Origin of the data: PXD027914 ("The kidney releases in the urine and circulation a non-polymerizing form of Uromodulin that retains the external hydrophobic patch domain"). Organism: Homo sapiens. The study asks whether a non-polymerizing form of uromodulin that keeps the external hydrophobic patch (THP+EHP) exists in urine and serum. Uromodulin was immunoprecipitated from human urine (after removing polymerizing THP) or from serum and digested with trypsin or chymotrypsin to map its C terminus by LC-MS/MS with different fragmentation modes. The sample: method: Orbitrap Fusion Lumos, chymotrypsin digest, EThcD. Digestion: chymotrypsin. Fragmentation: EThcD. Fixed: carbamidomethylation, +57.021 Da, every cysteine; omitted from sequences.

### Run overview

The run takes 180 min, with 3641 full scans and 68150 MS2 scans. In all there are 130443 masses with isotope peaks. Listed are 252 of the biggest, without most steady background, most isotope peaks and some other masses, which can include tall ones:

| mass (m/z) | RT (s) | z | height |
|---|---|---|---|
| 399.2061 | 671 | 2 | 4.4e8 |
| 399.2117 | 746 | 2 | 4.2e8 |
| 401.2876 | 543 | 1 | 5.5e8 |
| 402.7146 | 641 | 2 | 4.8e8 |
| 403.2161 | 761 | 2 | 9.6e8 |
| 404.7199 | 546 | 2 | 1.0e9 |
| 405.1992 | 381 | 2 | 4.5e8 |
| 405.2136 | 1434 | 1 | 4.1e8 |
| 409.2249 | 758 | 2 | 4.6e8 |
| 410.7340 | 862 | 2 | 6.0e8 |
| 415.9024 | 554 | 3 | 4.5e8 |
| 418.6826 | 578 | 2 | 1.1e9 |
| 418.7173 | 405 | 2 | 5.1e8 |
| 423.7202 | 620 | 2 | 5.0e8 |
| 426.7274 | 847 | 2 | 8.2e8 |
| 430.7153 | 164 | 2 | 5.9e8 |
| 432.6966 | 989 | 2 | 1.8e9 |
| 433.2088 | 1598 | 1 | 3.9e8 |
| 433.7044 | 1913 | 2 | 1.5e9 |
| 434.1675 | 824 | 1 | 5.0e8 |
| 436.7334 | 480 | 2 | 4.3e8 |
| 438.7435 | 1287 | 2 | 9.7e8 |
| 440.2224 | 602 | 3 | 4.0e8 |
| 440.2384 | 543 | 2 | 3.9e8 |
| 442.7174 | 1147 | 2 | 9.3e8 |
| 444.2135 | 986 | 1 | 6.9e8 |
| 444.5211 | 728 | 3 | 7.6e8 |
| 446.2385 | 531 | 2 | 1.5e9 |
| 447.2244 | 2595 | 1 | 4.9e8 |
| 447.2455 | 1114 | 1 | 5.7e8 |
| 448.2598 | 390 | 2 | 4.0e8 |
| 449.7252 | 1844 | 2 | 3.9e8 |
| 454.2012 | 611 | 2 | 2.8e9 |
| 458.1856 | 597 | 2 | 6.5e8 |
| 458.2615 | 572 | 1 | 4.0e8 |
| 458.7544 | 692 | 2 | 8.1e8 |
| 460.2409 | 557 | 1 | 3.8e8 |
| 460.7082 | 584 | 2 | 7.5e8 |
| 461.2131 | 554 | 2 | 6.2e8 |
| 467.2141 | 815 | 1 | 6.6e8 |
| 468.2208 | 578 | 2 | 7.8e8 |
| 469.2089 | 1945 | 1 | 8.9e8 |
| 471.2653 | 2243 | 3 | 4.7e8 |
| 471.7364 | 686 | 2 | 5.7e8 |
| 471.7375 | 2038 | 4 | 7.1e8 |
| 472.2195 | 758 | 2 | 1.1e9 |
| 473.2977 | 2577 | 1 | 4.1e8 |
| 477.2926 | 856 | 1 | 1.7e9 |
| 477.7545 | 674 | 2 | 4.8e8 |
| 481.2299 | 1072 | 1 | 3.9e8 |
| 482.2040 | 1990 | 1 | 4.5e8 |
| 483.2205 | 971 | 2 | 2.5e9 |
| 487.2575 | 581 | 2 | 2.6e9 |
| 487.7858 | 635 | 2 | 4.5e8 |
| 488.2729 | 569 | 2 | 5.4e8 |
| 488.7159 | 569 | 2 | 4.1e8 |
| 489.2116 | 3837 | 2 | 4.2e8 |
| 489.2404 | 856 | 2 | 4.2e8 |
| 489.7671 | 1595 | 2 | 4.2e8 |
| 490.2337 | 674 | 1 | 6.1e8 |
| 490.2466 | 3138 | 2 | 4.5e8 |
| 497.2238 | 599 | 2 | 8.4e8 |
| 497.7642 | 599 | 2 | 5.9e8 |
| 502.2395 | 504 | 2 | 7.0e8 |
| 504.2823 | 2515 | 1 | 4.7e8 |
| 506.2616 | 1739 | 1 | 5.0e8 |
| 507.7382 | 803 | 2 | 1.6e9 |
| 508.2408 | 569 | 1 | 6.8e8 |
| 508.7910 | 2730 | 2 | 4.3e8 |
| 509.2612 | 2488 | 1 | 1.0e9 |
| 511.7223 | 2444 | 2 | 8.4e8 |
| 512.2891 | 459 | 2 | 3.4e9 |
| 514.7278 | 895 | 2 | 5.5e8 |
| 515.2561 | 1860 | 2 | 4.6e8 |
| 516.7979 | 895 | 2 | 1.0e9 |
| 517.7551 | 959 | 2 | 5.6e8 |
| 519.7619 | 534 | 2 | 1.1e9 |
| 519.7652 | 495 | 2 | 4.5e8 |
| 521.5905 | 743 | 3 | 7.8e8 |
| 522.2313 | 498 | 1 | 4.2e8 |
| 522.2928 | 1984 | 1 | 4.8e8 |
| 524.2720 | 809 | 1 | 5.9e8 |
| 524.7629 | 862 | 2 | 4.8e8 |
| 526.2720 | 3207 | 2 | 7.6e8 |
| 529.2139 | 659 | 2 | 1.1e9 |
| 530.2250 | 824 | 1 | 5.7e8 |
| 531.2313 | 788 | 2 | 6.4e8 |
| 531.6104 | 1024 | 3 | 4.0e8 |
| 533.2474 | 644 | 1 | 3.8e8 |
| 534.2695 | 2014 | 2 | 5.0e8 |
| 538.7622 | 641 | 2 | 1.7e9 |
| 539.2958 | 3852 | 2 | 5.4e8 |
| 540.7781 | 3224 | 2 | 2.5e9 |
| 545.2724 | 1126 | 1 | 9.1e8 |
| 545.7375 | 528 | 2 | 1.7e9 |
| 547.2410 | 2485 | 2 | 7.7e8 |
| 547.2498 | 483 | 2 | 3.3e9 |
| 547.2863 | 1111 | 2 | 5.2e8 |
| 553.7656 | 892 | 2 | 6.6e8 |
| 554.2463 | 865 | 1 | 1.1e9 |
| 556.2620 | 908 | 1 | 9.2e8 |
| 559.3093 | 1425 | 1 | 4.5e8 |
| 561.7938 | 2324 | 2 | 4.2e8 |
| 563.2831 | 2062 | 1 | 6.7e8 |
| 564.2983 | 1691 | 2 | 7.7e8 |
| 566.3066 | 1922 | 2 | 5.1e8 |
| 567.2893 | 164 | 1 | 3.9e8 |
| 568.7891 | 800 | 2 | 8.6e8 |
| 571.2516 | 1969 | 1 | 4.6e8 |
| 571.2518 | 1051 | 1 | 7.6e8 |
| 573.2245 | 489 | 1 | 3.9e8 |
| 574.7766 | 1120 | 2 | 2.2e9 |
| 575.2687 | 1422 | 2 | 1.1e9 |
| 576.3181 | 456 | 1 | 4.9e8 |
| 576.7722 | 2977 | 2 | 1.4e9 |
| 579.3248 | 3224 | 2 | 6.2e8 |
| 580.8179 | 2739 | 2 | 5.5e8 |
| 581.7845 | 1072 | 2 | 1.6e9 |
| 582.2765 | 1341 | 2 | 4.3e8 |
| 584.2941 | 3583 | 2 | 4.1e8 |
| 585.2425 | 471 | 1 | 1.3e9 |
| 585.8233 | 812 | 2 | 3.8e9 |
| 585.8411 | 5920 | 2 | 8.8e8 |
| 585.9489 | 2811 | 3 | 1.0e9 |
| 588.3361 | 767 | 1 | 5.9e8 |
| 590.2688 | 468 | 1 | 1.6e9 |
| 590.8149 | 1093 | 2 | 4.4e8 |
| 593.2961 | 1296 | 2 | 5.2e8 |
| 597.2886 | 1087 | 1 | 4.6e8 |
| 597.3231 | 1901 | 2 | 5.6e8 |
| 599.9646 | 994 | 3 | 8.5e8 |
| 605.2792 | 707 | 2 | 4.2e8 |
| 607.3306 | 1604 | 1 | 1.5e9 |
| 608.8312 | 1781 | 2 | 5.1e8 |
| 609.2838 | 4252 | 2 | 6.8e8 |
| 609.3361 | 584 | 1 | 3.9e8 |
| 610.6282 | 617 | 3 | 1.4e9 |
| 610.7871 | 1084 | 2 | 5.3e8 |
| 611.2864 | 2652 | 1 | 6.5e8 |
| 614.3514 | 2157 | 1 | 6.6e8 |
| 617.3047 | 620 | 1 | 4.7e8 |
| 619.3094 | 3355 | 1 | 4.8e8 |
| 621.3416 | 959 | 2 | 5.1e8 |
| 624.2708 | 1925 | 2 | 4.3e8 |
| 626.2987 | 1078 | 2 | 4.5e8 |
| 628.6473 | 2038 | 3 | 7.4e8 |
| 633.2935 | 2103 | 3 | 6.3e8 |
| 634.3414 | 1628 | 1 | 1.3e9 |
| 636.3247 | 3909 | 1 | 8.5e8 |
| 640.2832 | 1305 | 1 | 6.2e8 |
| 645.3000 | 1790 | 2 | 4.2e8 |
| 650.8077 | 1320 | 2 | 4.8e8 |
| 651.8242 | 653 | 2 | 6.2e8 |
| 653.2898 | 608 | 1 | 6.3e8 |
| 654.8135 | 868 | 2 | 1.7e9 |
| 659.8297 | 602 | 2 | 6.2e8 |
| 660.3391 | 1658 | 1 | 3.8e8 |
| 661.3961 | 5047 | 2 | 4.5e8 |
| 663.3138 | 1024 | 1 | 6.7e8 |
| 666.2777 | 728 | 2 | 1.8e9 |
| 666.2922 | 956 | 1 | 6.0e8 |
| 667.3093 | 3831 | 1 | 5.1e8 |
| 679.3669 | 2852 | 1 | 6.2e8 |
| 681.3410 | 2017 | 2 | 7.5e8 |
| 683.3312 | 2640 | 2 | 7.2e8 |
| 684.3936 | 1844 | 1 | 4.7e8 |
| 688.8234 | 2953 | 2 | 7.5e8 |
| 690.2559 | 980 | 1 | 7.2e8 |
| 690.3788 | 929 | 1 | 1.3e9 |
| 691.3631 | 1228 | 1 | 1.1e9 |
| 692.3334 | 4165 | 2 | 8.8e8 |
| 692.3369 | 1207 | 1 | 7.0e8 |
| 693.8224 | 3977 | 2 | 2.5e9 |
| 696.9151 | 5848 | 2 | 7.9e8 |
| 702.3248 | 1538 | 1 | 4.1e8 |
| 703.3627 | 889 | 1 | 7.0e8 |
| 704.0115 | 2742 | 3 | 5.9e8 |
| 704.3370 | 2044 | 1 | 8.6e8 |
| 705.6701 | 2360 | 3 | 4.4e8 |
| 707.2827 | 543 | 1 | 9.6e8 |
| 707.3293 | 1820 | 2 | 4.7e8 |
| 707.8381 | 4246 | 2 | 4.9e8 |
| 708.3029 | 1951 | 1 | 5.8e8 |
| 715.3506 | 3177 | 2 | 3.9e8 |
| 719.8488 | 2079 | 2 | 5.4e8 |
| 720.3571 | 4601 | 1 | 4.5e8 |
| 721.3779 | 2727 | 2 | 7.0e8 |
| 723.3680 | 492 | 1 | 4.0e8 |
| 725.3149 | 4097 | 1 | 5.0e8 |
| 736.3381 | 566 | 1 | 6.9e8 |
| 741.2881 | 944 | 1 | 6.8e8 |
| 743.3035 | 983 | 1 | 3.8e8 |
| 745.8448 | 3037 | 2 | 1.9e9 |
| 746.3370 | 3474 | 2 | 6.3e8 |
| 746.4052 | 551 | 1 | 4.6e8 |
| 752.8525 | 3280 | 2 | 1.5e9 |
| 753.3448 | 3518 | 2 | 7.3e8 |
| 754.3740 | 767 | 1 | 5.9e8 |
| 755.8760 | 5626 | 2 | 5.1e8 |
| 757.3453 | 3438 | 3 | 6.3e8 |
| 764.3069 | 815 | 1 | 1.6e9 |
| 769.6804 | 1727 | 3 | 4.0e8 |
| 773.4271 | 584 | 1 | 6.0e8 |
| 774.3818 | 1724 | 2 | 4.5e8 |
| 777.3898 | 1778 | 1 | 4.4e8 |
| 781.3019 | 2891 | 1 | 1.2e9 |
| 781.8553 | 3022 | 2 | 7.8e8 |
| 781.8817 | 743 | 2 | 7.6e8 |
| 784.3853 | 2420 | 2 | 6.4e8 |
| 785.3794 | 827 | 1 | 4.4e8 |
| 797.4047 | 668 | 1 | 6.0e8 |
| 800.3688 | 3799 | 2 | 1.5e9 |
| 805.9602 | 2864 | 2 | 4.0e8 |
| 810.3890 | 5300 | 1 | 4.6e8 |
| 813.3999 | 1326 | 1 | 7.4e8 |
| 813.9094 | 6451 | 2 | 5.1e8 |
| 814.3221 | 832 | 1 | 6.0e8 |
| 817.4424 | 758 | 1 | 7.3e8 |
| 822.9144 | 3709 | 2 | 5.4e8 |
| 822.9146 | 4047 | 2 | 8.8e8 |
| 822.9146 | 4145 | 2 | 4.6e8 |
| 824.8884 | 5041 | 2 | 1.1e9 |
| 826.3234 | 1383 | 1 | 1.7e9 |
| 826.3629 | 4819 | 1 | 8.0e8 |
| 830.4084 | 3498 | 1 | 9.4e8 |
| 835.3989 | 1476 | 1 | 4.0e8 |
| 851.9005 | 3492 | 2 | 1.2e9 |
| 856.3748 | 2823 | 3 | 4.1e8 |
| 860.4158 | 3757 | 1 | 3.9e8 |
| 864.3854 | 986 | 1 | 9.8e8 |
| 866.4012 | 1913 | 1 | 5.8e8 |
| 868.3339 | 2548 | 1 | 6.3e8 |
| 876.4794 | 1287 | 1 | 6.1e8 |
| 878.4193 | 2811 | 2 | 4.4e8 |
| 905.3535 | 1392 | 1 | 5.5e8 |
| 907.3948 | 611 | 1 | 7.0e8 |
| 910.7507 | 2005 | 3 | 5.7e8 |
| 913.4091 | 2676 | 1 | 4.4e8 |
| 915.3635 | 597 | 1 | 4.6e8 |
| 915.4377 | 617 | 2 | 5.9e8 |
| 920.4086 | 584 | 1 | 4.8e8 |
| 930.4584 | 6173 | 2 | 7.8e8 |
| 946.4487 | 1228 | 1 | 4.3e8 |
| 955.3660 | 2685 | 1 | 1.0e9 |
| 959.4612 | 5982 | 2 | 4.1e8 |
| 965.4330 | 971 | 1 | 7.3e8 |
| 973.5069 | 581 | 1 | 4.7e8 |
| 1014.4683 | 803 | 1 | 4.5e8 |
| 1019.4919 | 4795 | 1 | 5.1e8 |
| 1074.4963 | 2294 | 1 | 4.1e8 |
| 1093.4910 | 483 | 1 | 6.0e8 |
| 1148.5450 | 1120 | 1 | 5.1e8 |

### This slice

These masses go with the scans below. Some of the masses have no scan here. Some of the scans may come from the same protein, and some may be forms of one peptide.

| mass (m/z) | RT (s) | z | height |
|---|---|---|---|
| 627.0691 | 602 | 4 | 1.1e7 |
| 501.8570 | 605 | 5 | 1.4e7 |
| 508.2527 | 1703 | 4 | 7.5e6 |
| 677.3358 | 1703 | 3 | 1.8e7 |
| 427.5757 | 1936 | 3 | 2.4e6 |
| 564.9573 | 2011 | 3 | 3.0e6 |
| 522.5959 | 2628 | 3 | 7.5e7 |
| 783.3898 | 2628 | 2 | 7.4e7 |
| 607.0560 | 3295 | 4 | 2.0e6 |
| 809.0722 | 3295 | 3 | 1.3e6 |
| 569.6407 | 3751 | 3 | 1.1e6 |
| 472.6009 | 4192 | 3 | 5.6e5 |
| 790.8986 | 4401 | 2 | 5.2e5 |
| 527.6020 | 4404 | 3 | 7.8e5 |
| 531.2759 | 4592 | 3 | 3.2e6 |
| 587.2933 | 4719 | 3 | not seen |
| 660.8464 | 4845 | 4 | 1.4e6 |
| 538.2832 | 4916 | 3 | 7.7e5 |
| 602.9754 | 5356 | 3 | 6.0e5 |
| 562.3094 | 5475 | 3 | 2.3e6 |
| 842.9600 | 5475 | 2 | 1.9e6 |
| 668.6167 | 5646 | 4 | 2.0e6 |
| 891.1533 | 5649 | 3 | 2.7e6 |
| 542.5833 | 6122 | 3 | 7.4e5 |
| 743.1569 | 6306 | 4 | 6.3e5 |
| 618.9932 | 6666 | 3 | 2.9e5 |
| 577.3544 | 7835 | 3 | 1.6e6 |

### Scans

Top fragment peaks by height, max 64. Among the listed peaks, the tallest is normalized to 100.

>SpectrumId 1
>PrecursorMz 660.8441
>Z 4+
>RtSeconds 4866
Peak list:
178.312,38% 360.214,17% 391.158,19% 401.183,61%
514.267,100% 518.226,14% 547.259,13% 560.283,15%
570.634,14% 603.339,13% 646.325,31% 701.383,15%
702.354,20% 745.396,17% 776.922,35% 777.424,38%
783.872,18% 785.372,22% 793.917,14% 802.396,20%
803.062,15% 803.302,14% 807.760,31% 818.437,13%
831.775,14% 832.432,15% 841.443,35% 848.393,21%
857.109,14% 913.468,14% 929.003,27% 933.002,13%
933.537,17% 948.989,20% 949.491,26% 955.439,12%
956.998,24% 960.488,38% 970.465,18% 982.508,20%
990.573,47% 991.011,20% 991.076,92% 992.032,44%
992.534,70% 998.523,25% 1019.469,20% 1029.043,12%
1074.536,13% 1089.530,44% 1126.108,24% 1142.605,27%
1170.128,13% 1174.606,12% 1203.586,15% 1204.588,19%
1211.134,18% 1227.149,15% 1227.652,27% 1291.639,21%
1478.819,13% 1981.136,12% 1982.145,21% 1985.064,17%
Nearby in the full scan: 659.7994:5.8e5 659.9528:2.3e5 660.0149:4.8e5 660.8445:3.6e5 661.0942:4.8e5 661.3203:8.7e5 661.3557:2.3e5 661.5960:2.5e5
Leading candidate: GDNSRVVSQEEIVRAAKEANIHAF (99%)
Assignments: 391.158 is c4 | 547.259 is c5 | 646.325 is c6 | 745.396 is c7 | 776.922 is z14 2+ | 777.424 is z14 2+ isotope | 785.372 is z7 | 793.917 is c14 2+ | 807.760 is c22 3+ | 832.432 is c8 | 841.443 is z15 2+ | 913.468 is z8 | 929.003 is c17 2+ | 948.989 is z17 2+ | 949.491 is z17 2+ isotope | 956.998 is y17 2+ | 960.488 is c9 | 982.508 is y9-H2O | 998.523 is z18 2+ | 1029.043 is c19 2+ | 1089.530 is c10 | 1126.108 is z20 2+ | 1142.605 is c21 2+ | 1211.134 is c22 2+ | 1227.652 is y11

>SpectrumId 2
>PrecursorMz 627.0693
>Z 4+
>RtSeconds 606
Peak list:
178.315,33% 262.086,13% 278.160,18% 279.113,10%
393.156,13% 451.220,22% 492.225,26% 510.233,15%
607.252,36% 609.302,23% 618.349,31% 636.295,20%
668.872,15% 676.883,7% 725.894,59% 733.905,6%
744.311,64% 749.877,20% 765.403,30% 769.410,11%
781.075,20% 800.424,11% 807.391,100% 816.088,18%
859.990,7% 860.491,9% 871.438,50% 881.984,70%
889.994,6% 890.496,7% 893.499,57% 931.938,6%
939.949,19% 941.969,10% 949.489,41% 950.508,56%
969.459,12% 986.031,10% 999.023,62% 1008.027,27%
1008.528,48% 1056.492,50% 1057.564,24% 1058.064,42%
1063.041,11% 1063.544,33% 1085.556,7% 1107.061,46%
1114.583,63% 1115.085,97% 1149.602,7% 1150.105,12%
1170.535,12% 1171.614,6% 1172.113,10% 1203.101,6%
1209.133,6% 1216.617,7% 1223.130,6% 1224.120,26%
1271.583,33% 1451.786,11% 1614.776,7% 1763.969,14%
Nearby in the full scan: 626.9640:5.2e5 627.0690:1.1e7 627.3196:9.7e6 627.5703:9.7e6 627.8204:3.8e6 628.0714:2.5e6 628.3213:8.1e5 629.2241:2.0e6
Leading candidate: TCNVDHKPSNTKVDKRVESKY (99%)
Assignments: 262.086 is b2 | 279.113 is c2 | 393.156 is c3 | 492.225 is c4 | 510.233 is z4 | 607.252 is c5 | 609.302 is z5 | 618.349 is z10 2+ | 636.295 is c11 2+ | 668.872 is z11 2+ | 676.883 is y11 2+ | 725.894 is z12 2+ | 733.905 is y12 2+ | 744.311 is c6 | 749.877 is c13 2+ | 765.403 is z6 | 769.410 is z13 2+ | 781.075 is c20 3+ | 807.391 is c14 2+ | 871.438 is c15 2+ | 881.984 is z15 2+ | 889.994 is y15 2+ | 890.496 is y15 2+ isotope | 893.499 is z7 | 949.489 is c16 2+ | 950.508 is z16 2+ | 969.459 is c8 | 999.023 is c17 2+ | 1008.027 is z17 2+ | 1008.528 is z8 | 1056.492 is c9 | 1057.564 is z18 2+ | 1058.064 is z18 2+ isotope | 1063.544 is c18 2+ | 1107.061 is c19 2+ | 1114.583 is z19 2+ | 1115.085 is z19 2+ isotope | 1170.535 is c10 | 1271.583 is c11 | 1451.786 is z12+H | 1763.969 is z15+H

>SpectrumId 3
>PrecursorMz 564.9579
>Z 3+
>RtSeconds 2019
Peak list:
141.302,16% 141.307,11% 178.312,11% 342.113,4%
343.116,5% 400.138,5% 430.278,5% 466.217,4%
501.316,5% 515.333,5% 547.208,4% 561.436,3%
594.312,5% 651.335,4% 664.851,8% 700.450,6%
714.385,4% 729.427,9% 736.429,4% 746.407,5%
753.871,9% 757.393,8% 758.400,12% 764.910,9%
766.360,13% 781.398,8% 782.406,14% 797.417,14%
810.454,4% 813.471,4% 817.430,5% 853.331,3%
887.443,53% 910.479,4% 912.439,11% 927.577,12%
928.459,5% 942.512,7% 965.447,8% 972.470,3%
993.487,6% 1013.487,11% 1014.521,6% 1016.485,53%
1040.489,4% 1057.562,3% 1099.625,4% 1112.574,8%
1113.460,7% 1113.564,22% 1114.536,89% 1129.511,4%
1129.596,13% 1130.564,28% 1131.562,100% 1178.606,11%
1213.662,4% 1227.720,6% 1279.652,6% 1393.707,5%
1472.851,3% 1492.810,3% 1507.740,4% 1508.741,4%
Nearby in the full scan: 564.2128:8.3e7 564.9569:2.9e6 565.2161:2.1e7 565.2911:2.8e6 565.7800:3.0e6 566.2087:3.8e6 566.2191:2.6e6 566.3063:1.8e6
Leading candidate: IGNKADLEAQRDVTY (90%)
Assignments: 430.278 is c4 | 501.316 is c5 | 664.851 is c12 2+ | 714.385 is c13 2+ | 729.427 is c7 | 753.871 is z13 2+ | 764.910 is c14 2+ | 965.447 is z8 | 1057.562 is c10 | 1213.662 is c11 | 1393.707 is b13-NH3 | 1507.740 is z13+H | 1508.741 is z13+H isotope

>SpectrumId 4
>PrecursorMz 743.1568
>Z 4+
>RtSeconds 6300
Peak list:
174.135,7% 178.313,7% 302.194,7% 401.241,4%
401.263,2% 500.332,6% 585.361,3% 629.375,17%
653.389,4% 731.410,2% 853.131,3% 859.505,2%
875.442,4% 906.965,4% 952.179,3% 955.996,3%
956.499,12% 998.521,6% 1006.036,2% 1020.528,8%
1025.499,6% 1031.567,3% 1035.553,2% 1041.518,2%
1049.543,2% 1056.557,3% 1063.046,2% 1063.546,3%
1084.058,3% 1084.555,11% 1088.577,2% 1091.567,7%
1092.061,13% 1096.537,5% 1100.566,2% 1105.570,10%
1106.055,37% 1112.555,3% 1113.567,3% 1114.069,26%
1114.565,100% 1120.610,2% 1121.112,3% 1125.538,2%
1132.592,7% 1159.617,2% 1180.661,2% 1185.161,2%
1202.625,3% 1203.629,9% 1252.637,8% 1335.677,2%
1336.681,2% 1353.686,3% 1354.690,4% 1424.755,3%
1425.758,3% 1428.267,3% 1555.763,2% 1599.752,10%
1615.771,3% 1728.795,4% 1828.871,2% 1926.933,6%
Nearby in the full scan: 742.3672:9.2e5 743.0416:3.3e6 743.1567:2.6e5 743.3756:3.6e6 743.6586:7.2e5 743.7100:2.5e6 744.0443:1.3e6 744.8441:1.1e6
Leading candidate: VYPPEKKEKGYPKLLQDEFPGIPSPL (90%)
Assignments: 731.410 is c6 | 853.131 is b22 3+ | 859.505 is c7 | 952.179 is z25 3+ | 956.499 is y9 | 1056.557 is z19 2+ | 1063.546 is b18-NH3 2+ | 1120.610 is z20 2+ | 1121.112 is z20 2+ isotope | 1425.758 is y13 | 1428.267 is c25 2+

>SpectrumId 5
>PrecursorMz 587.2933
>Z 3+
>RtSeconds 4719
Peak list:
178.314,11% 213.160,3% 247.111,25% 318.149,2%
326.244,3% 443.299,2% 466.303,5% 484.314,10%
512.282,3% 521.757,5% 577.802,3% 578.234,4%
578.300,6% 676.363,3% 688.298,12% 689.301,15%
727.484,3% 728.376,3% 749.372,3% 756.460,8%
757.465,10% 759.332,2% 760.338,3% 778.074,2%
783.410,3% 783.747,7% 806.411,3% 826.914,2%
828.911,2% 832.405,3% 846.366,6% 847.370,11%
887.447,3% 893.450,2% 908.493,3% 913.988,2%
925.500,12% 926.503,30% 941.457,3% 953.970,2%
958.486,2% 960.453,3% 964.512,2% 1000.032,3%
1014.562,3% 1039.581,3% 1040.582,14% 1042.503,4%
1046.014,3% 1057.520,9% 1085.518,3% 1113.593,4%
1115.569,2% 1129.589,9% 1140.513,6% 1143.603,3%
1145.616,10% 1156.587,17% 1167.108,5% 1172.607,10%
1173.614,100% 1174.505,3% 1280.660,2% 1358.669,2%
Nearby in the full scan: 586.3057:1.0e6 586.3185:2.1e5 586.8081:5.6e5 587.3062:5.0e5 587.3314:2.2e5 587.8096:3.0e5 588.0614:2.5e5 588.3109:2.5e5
Leading candidate: SLADKGSLPAGEHSFPF (90%)
Assignments: 676.363 is c7 | 749.372 is b15 2+ | 806.411 is c16 2+ | 828.911 is z16 2+ | 1014.562 is c11 | 1085.518 is z10 | 1143.603 is c12 | 1280.660 is c13 | 1358.669 is z13+H

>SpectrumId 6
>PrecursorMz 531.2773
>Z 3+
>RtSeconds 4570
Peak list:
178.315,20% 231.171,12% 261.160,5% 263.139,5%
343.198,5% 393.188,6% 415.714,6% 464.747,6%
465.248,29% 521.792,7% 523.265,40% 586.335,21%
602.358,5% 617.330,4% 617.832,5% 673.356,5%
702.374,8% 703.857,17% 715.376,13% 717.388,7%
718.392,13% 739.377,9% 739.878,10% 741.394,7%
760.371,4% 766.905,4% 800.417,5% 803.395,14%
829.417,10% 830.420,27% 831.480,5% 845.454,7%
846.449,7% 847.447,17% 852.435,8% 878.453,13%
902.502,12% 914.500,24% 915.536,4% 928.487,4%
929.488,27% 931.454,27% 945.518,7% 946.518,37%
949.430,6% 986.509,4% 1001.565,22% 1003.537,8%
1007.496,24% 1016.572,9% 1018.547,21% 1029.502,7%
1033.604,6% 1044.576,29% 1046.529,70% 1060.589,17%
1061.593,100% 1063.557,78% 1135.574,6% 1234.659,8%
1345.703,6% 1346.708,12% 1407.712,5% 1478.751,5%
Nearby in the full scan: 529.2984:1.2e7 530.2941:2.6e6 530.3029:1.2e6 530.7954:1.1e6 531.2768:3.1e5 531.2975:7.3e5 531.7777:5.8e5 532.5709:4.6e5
Leading candidate: TELPWPHEKVDGAL (99%)
Assignments: 586.335 is z6 | 602.358 is y6 | 617.832 is c10 2+ | 673.356 is z12 2+ | 703.857 is c12 2+ | 715.376 is z7 | 739.377 is c13 2+ | 739.878 is c13 2+ isotope | 741.394 is c6 | 852.435 is z8 | 878.453 is c7 | 1007.496 is c8 | 1234.659 is c10 | 1345.703 is z12 | 1346.708 is z12+H

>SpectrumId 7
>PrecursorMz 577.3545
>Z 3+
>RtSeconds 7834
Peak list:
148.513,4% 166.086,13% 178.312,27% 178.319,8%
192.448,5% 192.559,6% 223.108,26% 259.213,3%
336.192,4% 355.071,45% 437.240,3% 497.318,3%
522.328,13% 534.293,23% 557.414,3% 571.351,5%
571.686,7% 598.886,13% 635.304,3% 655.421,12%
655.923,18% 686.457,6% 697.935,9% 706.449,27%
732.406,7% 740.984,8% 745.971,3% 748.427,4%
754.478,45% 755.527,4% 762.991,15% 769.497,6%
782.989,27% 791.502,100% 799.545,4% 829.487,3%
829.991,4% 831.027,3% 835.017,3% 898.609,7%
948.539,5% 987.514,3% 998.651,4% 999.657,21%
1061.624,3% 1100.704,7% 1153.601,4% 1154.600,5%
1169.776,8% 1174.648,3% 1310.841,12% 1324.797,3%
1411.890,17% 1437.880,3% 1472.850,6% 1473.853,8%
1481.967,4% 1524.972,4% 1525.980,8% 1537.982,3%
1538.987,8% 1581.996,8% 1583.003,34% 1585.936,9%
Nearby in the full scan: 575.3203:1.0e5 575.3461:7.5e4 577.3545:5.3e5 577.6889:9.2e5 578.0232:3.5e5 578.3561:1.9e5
Leading candidate: KLKLGEIVTTIPTIGF (99%)
Assignments: 166.086 is y1 | 223.108 is y2 | 259.213 is c2 | 336.192 is y3 | 437.240 is y4 | 534.293 is y5 | 557.414 is c5 | 571.351 is prec-H2O 3+ | 571.686 is prec-H2O 3+ isotope | 598.886 is b11 2+ | 655.923 is c12 2+ | 686.457 is c6 | 697.935 is b13 2+ | 706.449 is c13 2+ | 732.406 is z7 | 745.971 is b14-NH3 2+ | 748.427 is y7 | 754.478 is b14 2+ | 762.991 is c14 2+ | 782.989 is b15 2+ | 791.502 is c15 2+ | 799.545 is c7 | 898.609 is c8 | 948.539 is y9 | 998.651 is c9-H | 999.657 is c9 | 1061.624 is y10 | 1100.704 is c10 | 1174.648 is z11 | 1310.841 is c12 | 1411.890 is c13 | 1472.850 is z14 | 1473.853 is z14+H | 1524.972 is c14 | 1581.996 is c15 | 1585.936 is z15

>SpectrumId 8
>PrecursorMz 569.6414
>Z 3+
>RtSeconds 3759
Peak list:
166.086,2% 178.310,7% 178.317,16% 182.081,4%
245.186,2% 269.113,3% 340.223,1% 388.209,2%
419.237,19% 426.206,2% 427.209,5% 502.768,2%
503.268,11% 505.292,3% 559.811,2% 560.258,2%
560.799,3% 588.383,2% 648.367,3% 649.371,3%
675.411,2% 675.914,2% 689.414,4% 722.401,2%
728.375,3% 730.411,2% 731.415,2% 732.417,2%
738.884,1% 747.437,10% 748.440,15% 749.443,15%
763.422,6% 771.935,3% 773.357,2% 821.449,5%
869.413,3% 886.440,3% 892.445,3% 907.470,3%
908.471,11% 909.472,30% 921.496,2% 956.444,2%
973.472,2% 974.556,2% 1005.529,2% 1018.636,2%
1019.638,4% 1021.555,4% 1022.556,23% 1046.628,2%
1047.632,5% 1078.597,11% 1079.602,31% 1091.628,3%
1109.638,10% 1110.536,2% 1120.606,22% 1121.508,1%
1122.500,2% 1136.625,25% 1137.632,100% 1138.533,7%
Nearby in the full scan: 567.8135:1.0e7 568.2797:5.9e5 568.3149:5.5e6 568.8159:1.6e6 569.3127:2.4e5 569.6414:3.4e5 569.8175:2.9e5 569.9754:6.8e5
Leading candidate: TLRISRVEAEDVGVY (55%) / none of these (45%)
Assignments: 182.081 is y1 | 505.292 is b9-NH3 2+ | 588.383 is c5 | 722.401 is c13 2+ | 738.884 is z13 2+ | 763.422 is b14 2+ | 771.935 is c14 2+ | 1137.632 is b10-H2O

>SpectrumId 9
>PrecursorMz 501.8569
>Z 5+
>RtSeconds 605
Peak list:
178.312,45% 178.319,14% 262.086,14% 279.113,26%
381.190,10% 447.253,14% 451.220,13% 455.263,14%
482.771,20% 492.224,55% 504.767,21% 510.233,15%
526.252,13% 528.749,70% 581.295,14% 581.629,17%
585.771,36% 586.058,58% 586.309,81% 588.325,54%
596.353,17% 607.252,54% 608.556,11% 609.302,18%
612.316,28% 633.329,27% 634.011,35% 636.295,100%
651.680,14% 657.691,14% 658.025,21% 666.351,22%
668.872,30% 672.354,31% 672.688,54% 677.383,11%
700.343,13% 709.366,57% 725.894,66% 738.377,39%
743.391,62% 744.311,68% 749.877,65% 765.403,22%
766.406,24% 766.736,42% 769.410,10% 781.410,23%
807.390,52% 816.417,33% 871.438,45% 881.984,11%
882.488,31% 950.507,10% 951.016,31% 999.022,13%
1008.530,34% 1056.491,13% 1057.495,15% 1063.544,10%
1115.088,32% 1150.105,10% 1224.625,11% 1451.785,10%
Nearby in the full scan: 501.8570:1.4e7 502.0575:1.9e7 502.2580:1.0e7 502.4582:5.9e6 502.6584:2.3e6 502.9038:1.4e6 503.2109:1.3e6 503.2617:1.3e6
The same neutral mass as scan 2, in a different charge state and at about the same time. Shared peaks include scan 2's z5, z6, z8, z11 2+, z12 2+, z13 2+, z15 2+ and z16 2+.
Leading candidate: TCNVDHKPSNTKVDKRVESKY (99%)
Assignments: 262.086 is b2 | 279.113 is c2 | 381.190 is z3 | 447.253 is z7 2+ | 455.263 is y7 2+ | 492.224 is c4 | 504.767 is z8 2+ | 510.233 is z4 | 526.252 is y4 | 528.749 is c9 2+ | 581.295 is c15 3+ | 581.629 is c15 3+ isotope | 585.771 is c10 2+ | 588.325 is z15 3+ | 607.252 is c5 | 609.302 is z5 | 633.329 is c16 3+ | 634.011 is z16 3+ | 636.295 is c11 2+ | 666.351 is c17 3+ | 668.872 is z11 2+ | 672.354 is z17 3+ | 672.688 is z17 3+ isotope | 700.343 is c12 2+ | 709.366 is c18 3+ | 725.894 is z12 2+ | 738.377 is c19 3+ | 743.391 is z19 3+ | 744.311 is c6 | 749.877 is c13 2+ | 765.403 is z6 | 766.406 is z6+H | 769.410 is z13 2+ | 807.390 is c14 2+ | 871.438 is c15 2+ | 881.984 is z15 2+ | 950.507 is z16 2+ | 999.022 is c17 2+ | 1008.530 is z8 | 1056.491 is c9 | 1057.495 is c9 isotope | 1063.544 is c18 2+ | 1451.785 is z12+H

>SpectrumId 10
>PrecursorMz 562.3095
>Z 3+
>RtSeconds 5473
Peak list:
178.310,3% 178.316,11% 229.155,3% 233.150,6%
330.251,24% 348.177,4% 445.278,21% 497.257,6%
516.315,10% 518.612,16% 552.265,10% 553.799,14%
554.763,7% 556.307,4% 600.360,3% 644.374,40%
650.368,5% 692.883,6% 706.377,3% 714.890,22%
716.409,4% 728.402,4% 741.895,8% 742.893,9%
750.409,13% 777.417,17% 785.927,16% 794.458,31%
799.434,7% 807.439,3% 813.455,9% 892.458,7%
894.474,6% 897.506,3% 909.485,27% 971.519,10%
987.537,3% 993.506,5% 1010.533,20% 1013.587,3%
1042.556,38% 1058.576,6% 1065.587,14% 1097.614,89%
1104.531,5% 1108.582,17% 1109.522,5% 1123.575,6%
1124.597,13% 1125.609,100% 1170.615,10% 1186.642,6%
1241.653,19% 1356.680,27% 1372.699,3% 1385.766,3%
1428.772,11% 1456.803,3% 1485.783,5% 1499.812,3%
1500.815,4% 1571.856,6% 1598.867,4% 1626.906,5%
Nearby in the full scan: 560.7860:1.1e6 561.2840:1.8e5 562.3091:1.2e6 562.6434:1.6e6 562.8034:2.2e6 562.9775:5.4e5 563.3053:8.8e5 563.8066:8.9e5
Leading candidate: ALKDAQAKVDELEAAL (99%)
Assignments: 330.251 is c3 | 445.278 is c4 | 516.315 is c5 | 556.307 is prec-H2O 3+ | 644.374 is c6 | 650.368 is c12 2+ | 706.377 is b13 2+ | 714.890 is c13 2+ | 741.895 is b14 2+ | 742.893 is z14 2+ | 750.409 is c14 2+ | 777.417 is b15 2+ | 785.927 is c15 2+ | 799.434 is z15 2+ | 807.439 is y15 2+ | 971.519 is z9 | 987.537 is y9 | 1042.556 is z10 | 1058.576 is y10 | 1170.615 is z11 | 1186.642 is y11 | 1241.653 is z12 | 1356.680 is z13 | 1372.699 is y13 | 1428.772 is c13 | 1485.783 is z14+H | 1499.812 is c14 | 1500.815 is c14 isotope | 1598.867 is z15+H

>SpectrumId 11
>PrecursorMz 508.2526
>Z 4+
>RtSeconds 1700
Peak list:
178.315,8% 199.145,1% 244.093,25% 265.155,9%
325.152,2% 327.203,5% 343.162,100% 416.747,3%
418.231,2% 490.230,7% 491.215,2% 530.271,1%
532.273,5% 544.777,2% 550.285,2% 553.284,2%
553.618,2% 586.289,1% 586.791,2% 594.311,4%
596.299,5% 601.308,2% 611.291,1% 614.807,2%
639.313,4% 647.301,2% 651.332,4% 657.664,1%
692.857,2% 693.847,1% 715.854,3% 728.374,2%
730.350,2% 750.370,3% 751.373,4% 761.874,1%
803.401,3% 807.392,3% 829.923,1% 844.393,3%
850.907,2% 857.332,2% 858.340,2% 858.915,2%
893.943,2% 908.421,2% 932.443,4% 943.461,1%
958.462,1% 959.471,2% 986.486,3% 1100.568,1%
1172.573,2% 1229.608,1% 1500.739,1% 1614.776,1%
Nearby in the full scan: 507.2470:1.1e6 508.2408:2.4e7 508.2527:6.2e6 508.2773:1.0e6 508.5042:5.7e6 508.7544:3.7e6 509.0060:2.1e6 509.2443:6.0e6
Leading candidate: VVDSNDRERVNEAREEL (99%)
Assignments: 199.145 is b2 | 325.152 is internal VNE-H2O | 343.162 is internal VNE | 418.231 is c4 | 530.271 is z4 | 532.273 is c5 | 544.777 is c9 2+ | 550.285 is z9 2+ | 553.284 is c14 3+ | 553.618 is c14 3+ isotope | 594.311 is c10 2+ | 596.299 is c15 3+ | 601.308 is z5 | 611.291 is y15 3+ | 614.807 is z10 2+ | 639.313 is c16 3+ | 647.301 is c6 | 651.332 is c11 2+ | 692.857 is z11 2+ | 715.854 is c12 2+ | 730.350 is z6 | 750.370 is z12 2+ | 751.373 is c13 2+ | 803.401 is c7 | 807.392 is z13 2+ | 844.393 is z7 | 850.907 is z14 2+ | 858.915 is y14 2+ | 893.943 is c15 2+ | 908.421 is z15 2+ | 932.443 is c8 | 943.461 is z8 | 958.462 is c16 2+ | 959.471 is y8 | 1100.568 is z9+H | 1229.608 is z10+H | 1500.739 is z12+H | 1614.776 is z13+H

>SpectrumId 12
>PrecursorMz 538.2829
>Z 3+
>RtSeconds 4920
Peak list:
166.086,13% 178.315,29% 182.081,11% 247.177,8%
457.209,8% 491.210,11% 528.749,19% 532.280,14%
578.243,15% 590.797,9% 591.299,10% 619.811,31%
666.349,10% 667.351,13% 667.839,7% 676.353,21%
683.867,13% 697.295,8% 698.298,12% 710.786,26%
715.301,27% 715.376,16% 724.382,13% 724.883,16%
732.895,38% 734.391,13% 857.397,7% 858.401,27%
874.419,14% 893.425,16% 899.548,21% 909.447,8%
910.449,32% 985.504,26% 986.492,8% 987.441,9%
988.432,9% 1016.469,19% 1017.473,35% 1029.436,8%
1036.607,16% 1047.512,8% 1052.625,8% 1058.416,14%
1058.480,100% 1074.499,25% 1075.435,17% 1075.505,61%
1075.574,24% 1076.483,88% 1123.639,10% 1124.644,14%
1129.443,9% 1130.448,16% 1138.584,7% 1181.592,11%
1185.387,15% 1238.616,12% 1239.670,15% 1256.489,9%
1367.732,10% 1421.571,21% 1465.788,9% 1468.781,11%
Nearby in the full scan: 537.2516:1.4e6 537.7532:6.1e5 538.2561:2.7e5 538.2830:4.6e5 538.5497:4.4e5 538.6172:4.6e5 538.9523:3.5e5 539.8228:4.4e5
Leading candidate: ETQDSHKAGPIGILF (99%)
Assignments: 166.086 is y1 | 491.210 is c4 | 532.280 is prec-H2O 3+ | 578.243 is c5 | 591.299 is c11 2+ | 619.811 is c12 2+ | 667.839 is b13 2+ | 676.353 is c13 2+ | 683.867 is z13 2+ | 715.301 is c6 | 715.376 is b14-H2O 2+ | 724.382 is b14 2+ | 724.883 is b14 2+ isotope | 732.895 is c14 2+ | 734.391 is z14 2+ | 899.548 is z9 | 1036.607 is z10 | 1052.625 is y10 | 1123.639 is z11 | 1124.644 is z11+H | 1181.592 is c11 | 1238.616 is c12 | 1239.670 is z12+H | 1367.732 is z13+H | 1465.788 is y14-H2O | 1468.781 is z14+H

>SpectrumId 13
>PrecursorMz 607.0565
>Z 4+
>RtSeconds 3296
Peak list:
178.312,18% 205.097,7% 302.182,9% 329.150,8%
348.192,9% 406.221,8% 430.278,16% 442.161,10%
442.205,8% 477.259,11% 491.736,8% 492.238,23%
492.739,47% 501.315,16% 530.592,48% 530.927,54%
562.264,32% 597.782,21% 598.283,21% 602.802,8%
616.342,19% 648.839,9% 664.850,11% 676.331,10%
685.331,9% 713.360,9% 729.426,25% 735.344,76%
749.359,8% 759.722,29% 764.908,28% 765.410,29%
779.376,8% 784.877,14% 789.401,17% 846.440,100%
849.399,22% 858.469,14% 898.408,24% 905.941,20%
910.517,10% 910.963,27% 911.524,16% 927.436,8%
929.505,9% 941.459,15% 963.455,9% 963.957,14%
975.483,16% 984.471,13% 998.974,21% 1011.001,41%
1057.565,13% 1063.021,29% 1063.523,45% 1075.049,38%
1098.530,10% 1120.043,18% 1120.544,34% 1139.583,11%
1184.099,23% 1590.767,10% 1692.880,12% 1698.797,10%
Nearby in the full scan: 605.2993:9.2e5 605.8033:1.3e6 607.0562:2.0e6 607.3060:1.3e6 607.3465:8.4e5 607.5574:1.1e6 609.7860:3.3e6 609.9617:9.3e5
Compared with scan 3, the neutral mass is about 732.35 Da heavier. Recurring here: scan 3's c4, c5, c7, c10, c12 2+ and c14 2+. Shifted by that mass, divided by the ion's charge: scan 3's z13 2+ to 1120.043 (z19 2+ here).
Leading candidate: IGNKADLEAQRDVTYEEAKQF (99%)
Assignments: 302.182 is c3 | 348.192 is b7-NH3 2+ | 406.221 is z3 | 430.278 is c4 | 477.259 is z4 | 501.315 is c5 | 602.802 is prec-NH3 4+ | 616.342 is c6 | 664.850 is c12 2+ | 685.331 is z11 2+ | 729.426 is c7 | 735.344 is z6 | 749.359 is z12 2+ | 759.722 is c20 3+ | 764.908 is c14 2+ | 765.410 is c14 2+ isotope | 784.877 is z13 2+ | 846.440 is c15 2+ | 849.399 is z14 2+ | 858.469 is c8 | 898.408 is z7 | 905.941 is z15 2+ | 910.963 is c16 2+ | 929.505 is c9 | 963.455 is z16 2+ | 963.957 is z16 2+ isotope | 975.483 is c17 2+ | 998.974 is z17 2+ | 1011.001 is c18 2+ | 1057.565 is c10 | 1063.021 is z18 2+ | 1063.523 is z18 2+ isotope | 1075.049 is c19 2+ | 1098.530 is z9 | 1120.043 is z19 2+ | 1120.544 is z19 2+ isotope | 1698.797 is z14+H

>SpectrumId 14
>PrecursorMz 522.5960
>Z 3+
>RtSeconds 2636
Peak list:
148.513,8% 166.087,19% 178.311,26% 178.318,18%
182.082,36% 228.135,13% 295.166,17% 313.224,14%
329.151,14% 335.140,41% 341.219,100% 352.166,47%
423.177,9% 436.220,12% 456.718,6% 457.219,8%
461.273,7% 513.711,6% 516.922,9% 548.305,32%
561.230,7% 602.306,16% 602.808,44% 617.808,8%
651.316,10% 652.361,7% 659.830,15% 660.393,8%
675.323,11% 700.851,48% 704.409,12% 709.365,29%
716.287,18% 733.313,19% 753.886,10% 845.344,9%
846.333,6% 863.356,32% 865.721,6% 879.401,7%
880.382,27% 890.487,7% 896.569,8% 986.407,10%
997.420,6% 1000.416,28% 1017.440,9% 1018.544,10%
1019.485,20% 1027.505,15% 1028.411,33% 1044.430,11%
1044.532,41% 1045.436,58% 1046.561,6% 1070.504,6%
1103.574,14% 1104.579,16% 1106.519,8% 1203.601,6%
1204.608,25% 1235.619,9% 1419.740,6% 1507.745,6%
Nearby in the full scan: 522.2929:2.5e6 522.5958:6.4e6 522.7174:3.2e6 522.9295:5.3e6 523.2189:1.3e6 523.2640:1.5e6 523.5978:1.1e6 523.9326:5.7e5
Leading candidate: TVDKSRWQEGNVF (99%)
Assignments: 166.087 is y1 | 436.220 is y4 | 461.273 is c4 | 516.922 is prec-NH3 3+ | 548.305 is c5 | 602.808 is c10 2+ | 617.808 is z10 2+ | 651.316 is b11 2+ | 659.830 is c11 2+ | 675.323 is z11 2+ | 700.851 is b12 2+ | 704.409 is c6 | 709.365 is c12 2+ | 879.401 is y7 | 890.487 is c7 | 1018.544 is c8 | 1019.485 is z8 | 1106.519 is z9 | 1203.601 is c10-H | 1204.608 is c10 | 1235.619 is z10+H

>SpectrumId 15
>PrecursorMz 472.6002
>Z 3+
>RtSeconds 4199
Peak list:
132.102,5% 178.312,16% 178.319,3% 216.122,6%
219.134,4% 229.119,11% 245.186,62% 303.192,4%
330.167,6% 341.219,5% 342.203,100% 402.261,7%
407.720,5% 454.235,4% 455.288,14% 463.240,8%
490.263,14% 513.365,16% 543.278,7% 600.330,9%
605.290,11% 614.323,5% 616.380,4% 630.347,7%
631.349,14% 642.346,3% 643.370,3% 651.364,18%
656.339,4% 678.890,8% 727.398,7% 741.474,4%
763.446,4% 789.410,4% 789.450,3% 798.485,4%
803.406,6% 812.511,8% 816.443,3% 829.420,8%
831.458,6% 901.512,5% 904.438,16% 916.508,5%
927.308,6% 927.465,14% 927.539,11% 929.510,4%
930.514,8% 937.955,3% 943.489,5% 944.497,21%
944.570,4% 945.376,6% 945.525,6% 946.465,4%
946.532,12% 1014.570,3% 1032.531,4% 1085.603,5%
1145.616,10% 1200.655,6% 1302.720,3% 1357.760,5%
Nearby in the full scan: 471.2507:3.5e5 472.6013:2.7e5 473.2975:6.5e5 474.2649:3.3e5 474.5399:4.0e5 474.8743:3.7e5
Leading candidate: ISNASDALDKIRL (99%)
Assignments: 132.102 is y1 | 490.263 is c5 | 513.365 is z4 | 600.330 is z11 2+ | 605.290 is c6 | 651.364 is c12 2+ | 741.474 is z6 | 789.410 is c8 | 812.511 is z7 | 904.438 is c9 | 927.539 is z8 | 1014.570 is z9 | 1032.531 is c10 | 1085.603 is z10 | 1145.616 is c11 | 1200.655 is z11+H

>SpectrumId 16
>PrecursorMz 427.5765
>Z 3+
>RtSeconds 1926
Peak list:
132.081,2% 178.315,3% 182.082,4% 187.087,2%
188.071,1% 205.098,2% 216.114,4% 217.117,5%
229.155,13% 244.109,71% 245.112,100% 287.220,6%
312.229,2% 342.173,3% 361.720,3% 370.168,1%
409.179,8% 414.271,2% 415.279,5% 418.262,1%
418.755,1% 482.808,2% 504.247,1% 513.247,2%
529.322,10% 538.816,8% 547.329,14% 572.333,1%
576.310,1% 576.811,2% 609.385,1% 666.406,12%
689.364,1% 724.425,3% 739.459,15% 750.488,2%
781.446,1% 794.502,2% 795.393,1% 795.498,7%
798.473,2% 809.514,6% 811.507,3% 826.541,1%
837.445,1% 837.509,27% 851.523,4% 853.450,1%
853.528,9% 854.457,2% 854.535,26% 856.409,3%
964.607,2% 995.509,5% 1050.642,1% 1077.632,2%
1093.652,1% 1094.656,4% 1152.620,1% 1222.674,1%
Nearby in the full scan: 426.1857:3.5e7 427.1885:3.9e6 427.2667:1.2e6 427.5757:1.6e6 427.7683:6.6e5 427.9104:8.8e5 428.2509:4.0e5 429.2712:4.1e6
Leading candidate: IRQPPGKGLEW (99%)
Assignments: 187.087 is y1-H2O | 205.098 is y1 | 287.220 is c2 | 414.271 is c3-H | 415.279 is c3 | 482.808 is c9 2+ | 504.247 is y4 | 538.816 is b10 2+ | 547.329 is c10 2+ | 576.310 is z10 2+ | 576.811 is z10 2+ isotope | 609.385 is c5 | 666.406 is c6 | 689.364 is y6 | 794.502 is c7 | 851.523 is c8 | 964.607 is c9 | 995.509 is z9 | 1093.652 is c10 | 1152.620 is z10+H

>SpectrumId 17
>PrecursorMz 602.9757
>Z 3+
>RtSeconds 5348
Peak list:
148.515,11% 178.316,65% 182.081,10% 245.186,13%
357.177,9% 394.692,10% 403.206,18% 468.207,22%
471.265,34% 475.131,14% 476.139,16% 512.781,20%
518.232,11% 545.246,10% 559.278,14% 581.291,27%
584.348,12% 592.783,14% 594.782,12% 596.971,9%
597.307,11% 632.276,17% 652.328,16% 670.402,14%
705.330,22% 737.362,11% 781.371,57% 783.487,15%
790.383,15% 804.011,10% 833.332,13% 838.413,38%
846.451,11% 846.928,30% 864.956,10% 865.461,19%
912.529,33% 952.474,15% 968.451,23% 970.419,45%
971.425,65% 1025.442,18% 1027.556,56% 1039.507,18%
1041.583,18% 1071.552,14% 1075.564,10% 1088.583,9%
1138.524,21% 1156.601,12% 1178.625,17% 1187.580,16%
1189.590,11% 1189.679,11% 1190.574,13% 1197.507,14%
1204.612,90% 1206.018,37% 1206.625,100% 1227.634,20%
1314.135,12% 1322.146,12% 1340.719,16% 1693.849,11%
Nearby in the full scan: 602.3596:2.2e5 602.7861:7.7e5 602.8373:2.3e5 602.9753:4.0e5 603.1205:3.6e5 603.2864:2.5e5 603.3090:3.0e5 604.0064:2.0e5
Leading candidate: M(ox)RM(ox)LAEDELRDAVLL (99%)
Assignments: 245.186 is y2 | 468.207 is c3 | 581.291 is c4 | 596.971 is prec-H2O 3+ | 597.307 is prec-H2O 3+ isotope | 652.328 is c5 | 670.402 is z6 | 705.330 is c11 2+ | 781.371 is c6 | 783.487 is z7 | 790.383 is c13 2+ | 838.413 is b14 2+ | 846.928 is c14 2+ | 912.529 is z8 | 1025.442 is c8 | 1027.556 is z9 | 1138.524 is c9 | 1156.601 is z10 | 1227.634 is z11 | 1340.719 is z12

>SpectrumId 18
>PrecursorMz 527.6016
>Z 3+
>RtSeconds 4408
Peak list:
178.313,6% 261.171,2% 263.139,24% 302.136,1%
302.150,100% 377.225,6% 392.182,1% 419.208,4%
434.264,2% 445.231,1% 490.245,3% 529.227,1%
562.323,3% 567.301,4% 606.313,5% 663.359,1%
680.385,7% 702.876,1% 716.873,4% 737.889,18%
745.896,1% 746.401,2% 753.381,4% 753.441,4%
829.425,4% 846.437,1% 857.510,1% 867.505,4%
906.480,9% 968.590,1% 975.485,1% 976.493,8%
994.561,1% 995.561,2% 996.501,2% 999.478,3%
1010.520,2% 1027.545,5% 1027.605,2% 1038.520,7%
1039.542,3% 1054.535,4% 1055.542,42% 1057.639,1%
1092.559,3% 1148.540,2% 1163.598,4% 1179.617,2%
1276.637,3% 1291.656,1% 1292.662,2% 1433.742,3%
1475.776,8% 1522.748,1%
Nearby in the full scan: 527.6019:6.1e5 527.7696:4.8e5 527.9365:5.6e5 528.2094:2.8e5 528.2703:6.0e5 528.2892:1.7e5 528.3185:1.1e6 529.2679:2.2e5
Leading candidate: CIQALPEFDGKRF (90%)
Assignments: 419.208 is c3 | 434.264 is z3 | 490.245 is c4 | 606.313 is z5 | 702.876 is z12 2+ | 716.873 is c12 2+ | 753.381 is z6 | 829.425 is c7 | 975.485 is c8-H | 976.493 is c8 | 1092.559 is z9 | 1148.540 is c10 | 1163.598 is z10 | 1179.617 is y10 | 1276.637 is c11 | 1291.656 is z11 | 1292.662 is z11+H

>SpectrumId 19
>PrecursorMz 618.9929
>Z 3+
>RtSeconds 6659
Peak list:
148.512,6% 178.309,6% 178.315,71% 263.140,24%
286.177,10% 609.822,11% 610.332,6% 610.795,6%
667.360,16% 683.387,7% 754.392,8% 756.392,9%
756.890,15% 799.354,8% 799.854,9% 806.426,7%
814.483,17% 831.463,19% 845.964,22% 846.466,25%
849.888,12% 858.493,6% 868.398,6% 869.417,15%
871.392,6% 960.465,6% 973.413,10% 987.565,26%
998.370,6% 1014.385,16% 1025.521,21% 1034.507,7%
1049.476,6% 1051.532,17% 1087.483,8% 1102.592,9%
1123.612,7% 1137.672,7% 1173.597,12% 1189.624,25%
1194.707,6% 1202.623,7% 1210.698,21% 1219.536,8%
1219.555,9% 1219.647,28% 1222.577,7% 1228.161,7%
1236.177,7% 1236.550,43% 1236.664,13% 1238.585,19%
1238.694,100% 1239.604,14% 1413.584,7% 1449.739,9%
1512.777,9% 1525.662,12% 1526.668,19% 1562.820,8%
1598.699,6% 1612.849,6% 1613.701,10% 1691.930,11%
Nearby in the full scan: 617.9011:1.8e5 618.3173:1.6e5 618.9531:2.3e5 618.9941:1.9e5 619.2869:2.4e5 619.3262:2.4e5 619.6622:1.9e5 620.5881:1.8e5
Leading candidate: IDVLPEFRDSYPIKY (99%)
Assignments: 683.387 is c6-H | 754.392 is z6 | 756.392 is z12 2+ | 756.890 is z12 2+ isotope | 831.463 is c7 | 845.964 is c14 2+ | 846.466 is c14 2+ isotope | 869.417 is z7 | 987.565 is c8 | 1025.521 is z8 | 1102.592 is c9 | 1173.597 is z9+H | 1189.624 is c10 | 1449.739 is c12 | 1512.777 is z12+H | 1562.820 is c13

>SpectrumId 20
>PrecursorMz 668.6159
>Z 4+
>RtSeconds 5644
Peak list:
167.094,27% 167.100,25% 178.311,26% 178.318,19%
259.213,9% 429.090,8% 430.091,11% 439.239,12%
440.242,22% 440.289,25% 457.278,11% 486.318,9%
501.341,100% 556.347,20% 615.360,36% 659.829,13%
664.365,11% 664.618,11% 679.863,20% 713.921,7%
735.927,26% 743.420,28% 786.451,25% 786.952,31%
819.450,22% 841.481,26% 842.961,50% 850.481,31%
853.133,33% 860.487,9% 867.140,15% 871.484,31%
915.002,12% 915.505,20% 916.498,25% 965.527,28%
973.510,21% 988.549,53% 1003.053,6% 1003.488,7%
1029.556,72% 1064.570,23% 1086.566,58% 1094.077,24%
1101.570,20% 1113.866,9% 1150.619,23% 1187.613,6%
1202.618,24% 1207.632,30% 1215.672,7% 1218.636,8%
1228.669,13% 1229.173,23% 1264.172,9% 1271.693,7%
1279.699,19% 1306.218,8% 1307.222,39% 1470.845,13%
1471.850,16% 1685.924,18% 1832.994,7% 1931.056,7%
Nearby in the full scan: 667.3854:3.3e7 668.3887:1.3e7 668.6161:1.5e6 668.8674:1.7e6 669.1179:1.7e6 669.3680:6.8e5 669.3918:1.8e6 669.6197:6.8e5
Leading candidate: KIEIDPQFQVVRTQETQEIRTL (99%)
Assignments: 259.213 is c2 | 486.318 is z4 | 501.341 is c4 | 615.360 is z5 | 664.365 is prec-NH3 4+ | 664.618 is prec-NH3 4+ isotope | 679.863 is z11 2+ | 735.927 is c12 2+ | 743.420 is z6 | 786.451 is c13 2+ | 786.952 is c13 2+ isotope | 819.450 is c20 3+ | 841.481 is c7 | 842.961 is z14 2+ | 850.481 is c14 2+ | 853.133 is c21 3+ | 860.487 is y7 | 915.002 is c15 2+ | 915.505 is y15-H2O 2+ | 916.498 is z15 2+ | 965.527 is c16 2+ | 973.510 is z8 | 988.549 is c8 | 1029.556 is c17 2+ | 1086.566 is z18 2+ | 1094.077 is c18 2+ | 1101.570 is z9 | 1150.619 is c19 2+ | 1202.618 is z10 | 1207.632 is z20 2+ | 1215.672 is c10 | 1218.636 is y10 | 1228.669 is c20 2+ | 1229.173 is c20 2+ isotope | 1264.172 is z21 2+ | 1279.699 is b11-H2O | 1470.845 is c12 | 1471.850 is c12 isotope | 1685.924 is z14+H | 1832.994 is z15+H

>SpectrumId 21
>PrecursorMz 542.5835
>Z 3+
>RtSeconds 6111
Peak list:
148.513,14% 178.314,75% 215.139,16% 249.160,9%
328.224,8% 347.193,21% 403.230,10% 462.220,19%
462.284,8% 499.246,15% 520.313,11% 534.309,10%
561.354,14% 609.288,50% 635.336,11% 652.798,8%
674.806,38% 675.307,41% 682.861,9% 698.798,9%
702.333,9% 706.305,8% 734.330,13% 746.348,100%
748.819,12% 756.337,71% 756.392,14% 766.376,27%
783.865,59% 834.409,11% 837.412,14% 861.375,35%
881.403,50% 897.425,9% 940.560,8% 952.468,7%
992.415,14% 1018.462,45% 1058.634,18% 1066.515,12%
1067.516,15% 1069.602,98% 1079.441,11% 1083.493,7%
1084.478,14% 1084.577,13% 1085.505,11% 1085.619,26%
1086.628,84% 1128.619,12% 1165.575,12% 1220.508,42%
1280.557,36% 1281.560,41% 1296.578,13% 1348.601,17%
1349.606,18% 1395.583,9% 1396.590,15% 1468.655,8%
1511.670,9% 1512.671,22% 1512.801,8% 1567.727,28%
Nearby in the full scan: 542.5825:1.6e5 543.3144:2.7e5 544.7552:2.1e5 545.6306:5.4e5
Leading candidate: ITDDFHDMMPKYL (99%)
Assignments: 215.139 is b2 | 347.193 is c3 | 462.220 is c4 | 520.313 is y4 | 609.288 is c5 | 635.336 is z5 | 674.806 is c11 2+ | 675.307 is c11 2+ isotope | 706.305 is y11 2+ | 746.348 is c6 | 748.819 is z12 2+ | 756.337 is c12 2+ | 766.376 is z6 | 861.375 is c7 | 881.403 is z7 | 897.425 is y7 | 992.415 is c8 | 1018.462 is z8 | 1220.508 is c10 | 1280.557 is z10 | 1281.560 is z10+H | 1296.578 is y10 | 1348.601 is c11 | 1349.606 is c11 isotope | 1395.583 is z11 | 1396.590 is z11+H | 1511.670 is c12

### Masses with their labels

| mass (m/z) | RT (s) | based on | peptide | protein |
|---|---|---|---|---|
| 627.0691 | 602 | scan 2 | TCNVDHKPSNTKVDKRVESKY | IGHG4 |
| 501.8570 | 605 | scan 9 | TCNVDHKPSNTKVDKRVESKY | IGHG4 |
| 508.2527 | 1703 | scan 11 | VVDSNDRERVNEAREEL | ARF1 (or a close relative) |
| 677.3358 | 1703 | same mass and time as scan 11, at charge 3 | VVDSNDRERVNEAREEL | ARF1 (or a close relative) |
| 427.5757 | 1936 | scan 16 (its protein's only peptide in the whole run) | IRQPPGKGLEW | IGHV4-28 (or a close relative) (rests on one peptide) |
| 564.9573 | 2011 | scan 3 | IGNKADLEAQRDVTY | RAB14 |
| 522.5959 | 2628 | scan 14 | TVDKSRWQEGNVF | IGHG4 |
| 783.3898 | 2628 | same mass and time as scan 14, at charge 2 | TVDKSRWQEGNVF | IGHG4 |
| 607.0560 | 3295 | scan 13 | IGNKADLEAQRDVTYEEAKQF | RAB14 |
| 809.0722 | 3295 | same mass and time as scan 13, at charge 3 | IGNKADLEAQRDVTYEEAKQF | RAB14 |
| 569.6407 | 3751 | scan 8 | TLRISRVEAEDVGVY (uncertain) | - |
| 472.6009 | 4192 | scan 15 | ISNASDALDKIRL | HSP90B1 |
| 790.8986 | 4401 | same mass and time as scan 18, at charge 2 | CIQALPEFDGKRF | HSP90B1 (or a close relative) |
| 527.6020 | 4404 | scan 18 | CIQALPEFDGKRF | HSP90B1 (or a close relative) |
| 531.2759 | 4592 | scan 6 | TELPWPHEKVDGAL | HPX |
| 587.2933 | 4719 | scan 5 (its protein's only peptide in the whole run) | SLADKGSLPAGEHSFPF | ARRDC1 (rests on one peptide) |
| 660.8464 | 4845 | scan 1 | GDNSRVVSQEEIVRAAKEANIHAF | ABCB1 |
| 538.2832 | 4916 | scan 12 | ETQDSHKAGPIGILF | PROM1 |
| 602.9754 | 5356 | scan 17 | M(ox)RM(ox)LAEDELRDAVLL | ARF1 (or a close relative) |
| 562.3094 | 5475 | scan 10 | ALKDAQAKVDELEAAL | KRT78 (or a close relative), a contaminant |
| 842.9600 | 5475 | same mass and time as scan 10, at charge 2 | ALKDAQAKVDELEAAL | KRT78 (or a close relative), a contaminant |
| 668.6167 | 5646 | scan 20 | KIEIDPQFQVVRTQETQEIRTL | KRT78 (or a close relative), a contaminant |
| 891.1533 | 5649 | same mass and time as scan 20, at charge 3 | KIEIDPQFQVVRTQETQEIRTL | KRT78 (or a close relative), a contaminant |
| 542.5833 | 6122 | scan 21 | ITDDFHDMMPKYL | HSP90B1 |
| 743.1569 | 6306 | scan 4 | VYPPEKKEKGYPKLLQDEFPGIPSPL | HPX |
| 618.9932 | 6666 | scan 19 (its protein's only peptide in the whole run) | IDVLPEFRDSYPIKY | MET (rests on one peptide) |
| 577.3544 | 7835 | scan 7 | KLKLGEIVTTIPTIGF | ARF1 (or a close relative) |

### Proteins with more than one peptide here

- Scans 2, 9 and 14: 2 peptides of Immunoglobulin heavy constant gamma 4 (IGHG4, P01861). These scans cover residues 82-102 and 291-303 of its 396 residues.
- Scans 3 and 13: 2 peptides of Ras-related protein Rab-14 (RAB14, P61106). These scans cover residues 122-142 of its 215 residues.
- Scans 4 and 6: 2 peptides of Hemopexin (HPX, P02790). These scans cover residues 118-143 and 394-407 of its 462 residues.
- Scans 7, 11 and 17: 3 peptides of ADP-ribosylation factor 1 (ARF1, P84077). These scans cover residues 36-51 and 91-122 of its 181 residues. Each could also come from a close relative.
- Scans 10 and 20: 2 peptides of Keratin, type II cytoskeletal 78 (KRT78, Q8N1N4), a common contaminant. These scans cover residues 97-118 and 367-382 of its 520 residues.
- Scans 15, 18 and 21: 3 peptides of Endoplasmin (HSP90B1, P14625). These scans cover residues 105-117, 418-430 and 576-588 of its 803 residues. 1 of the peptides could also come from a close relative.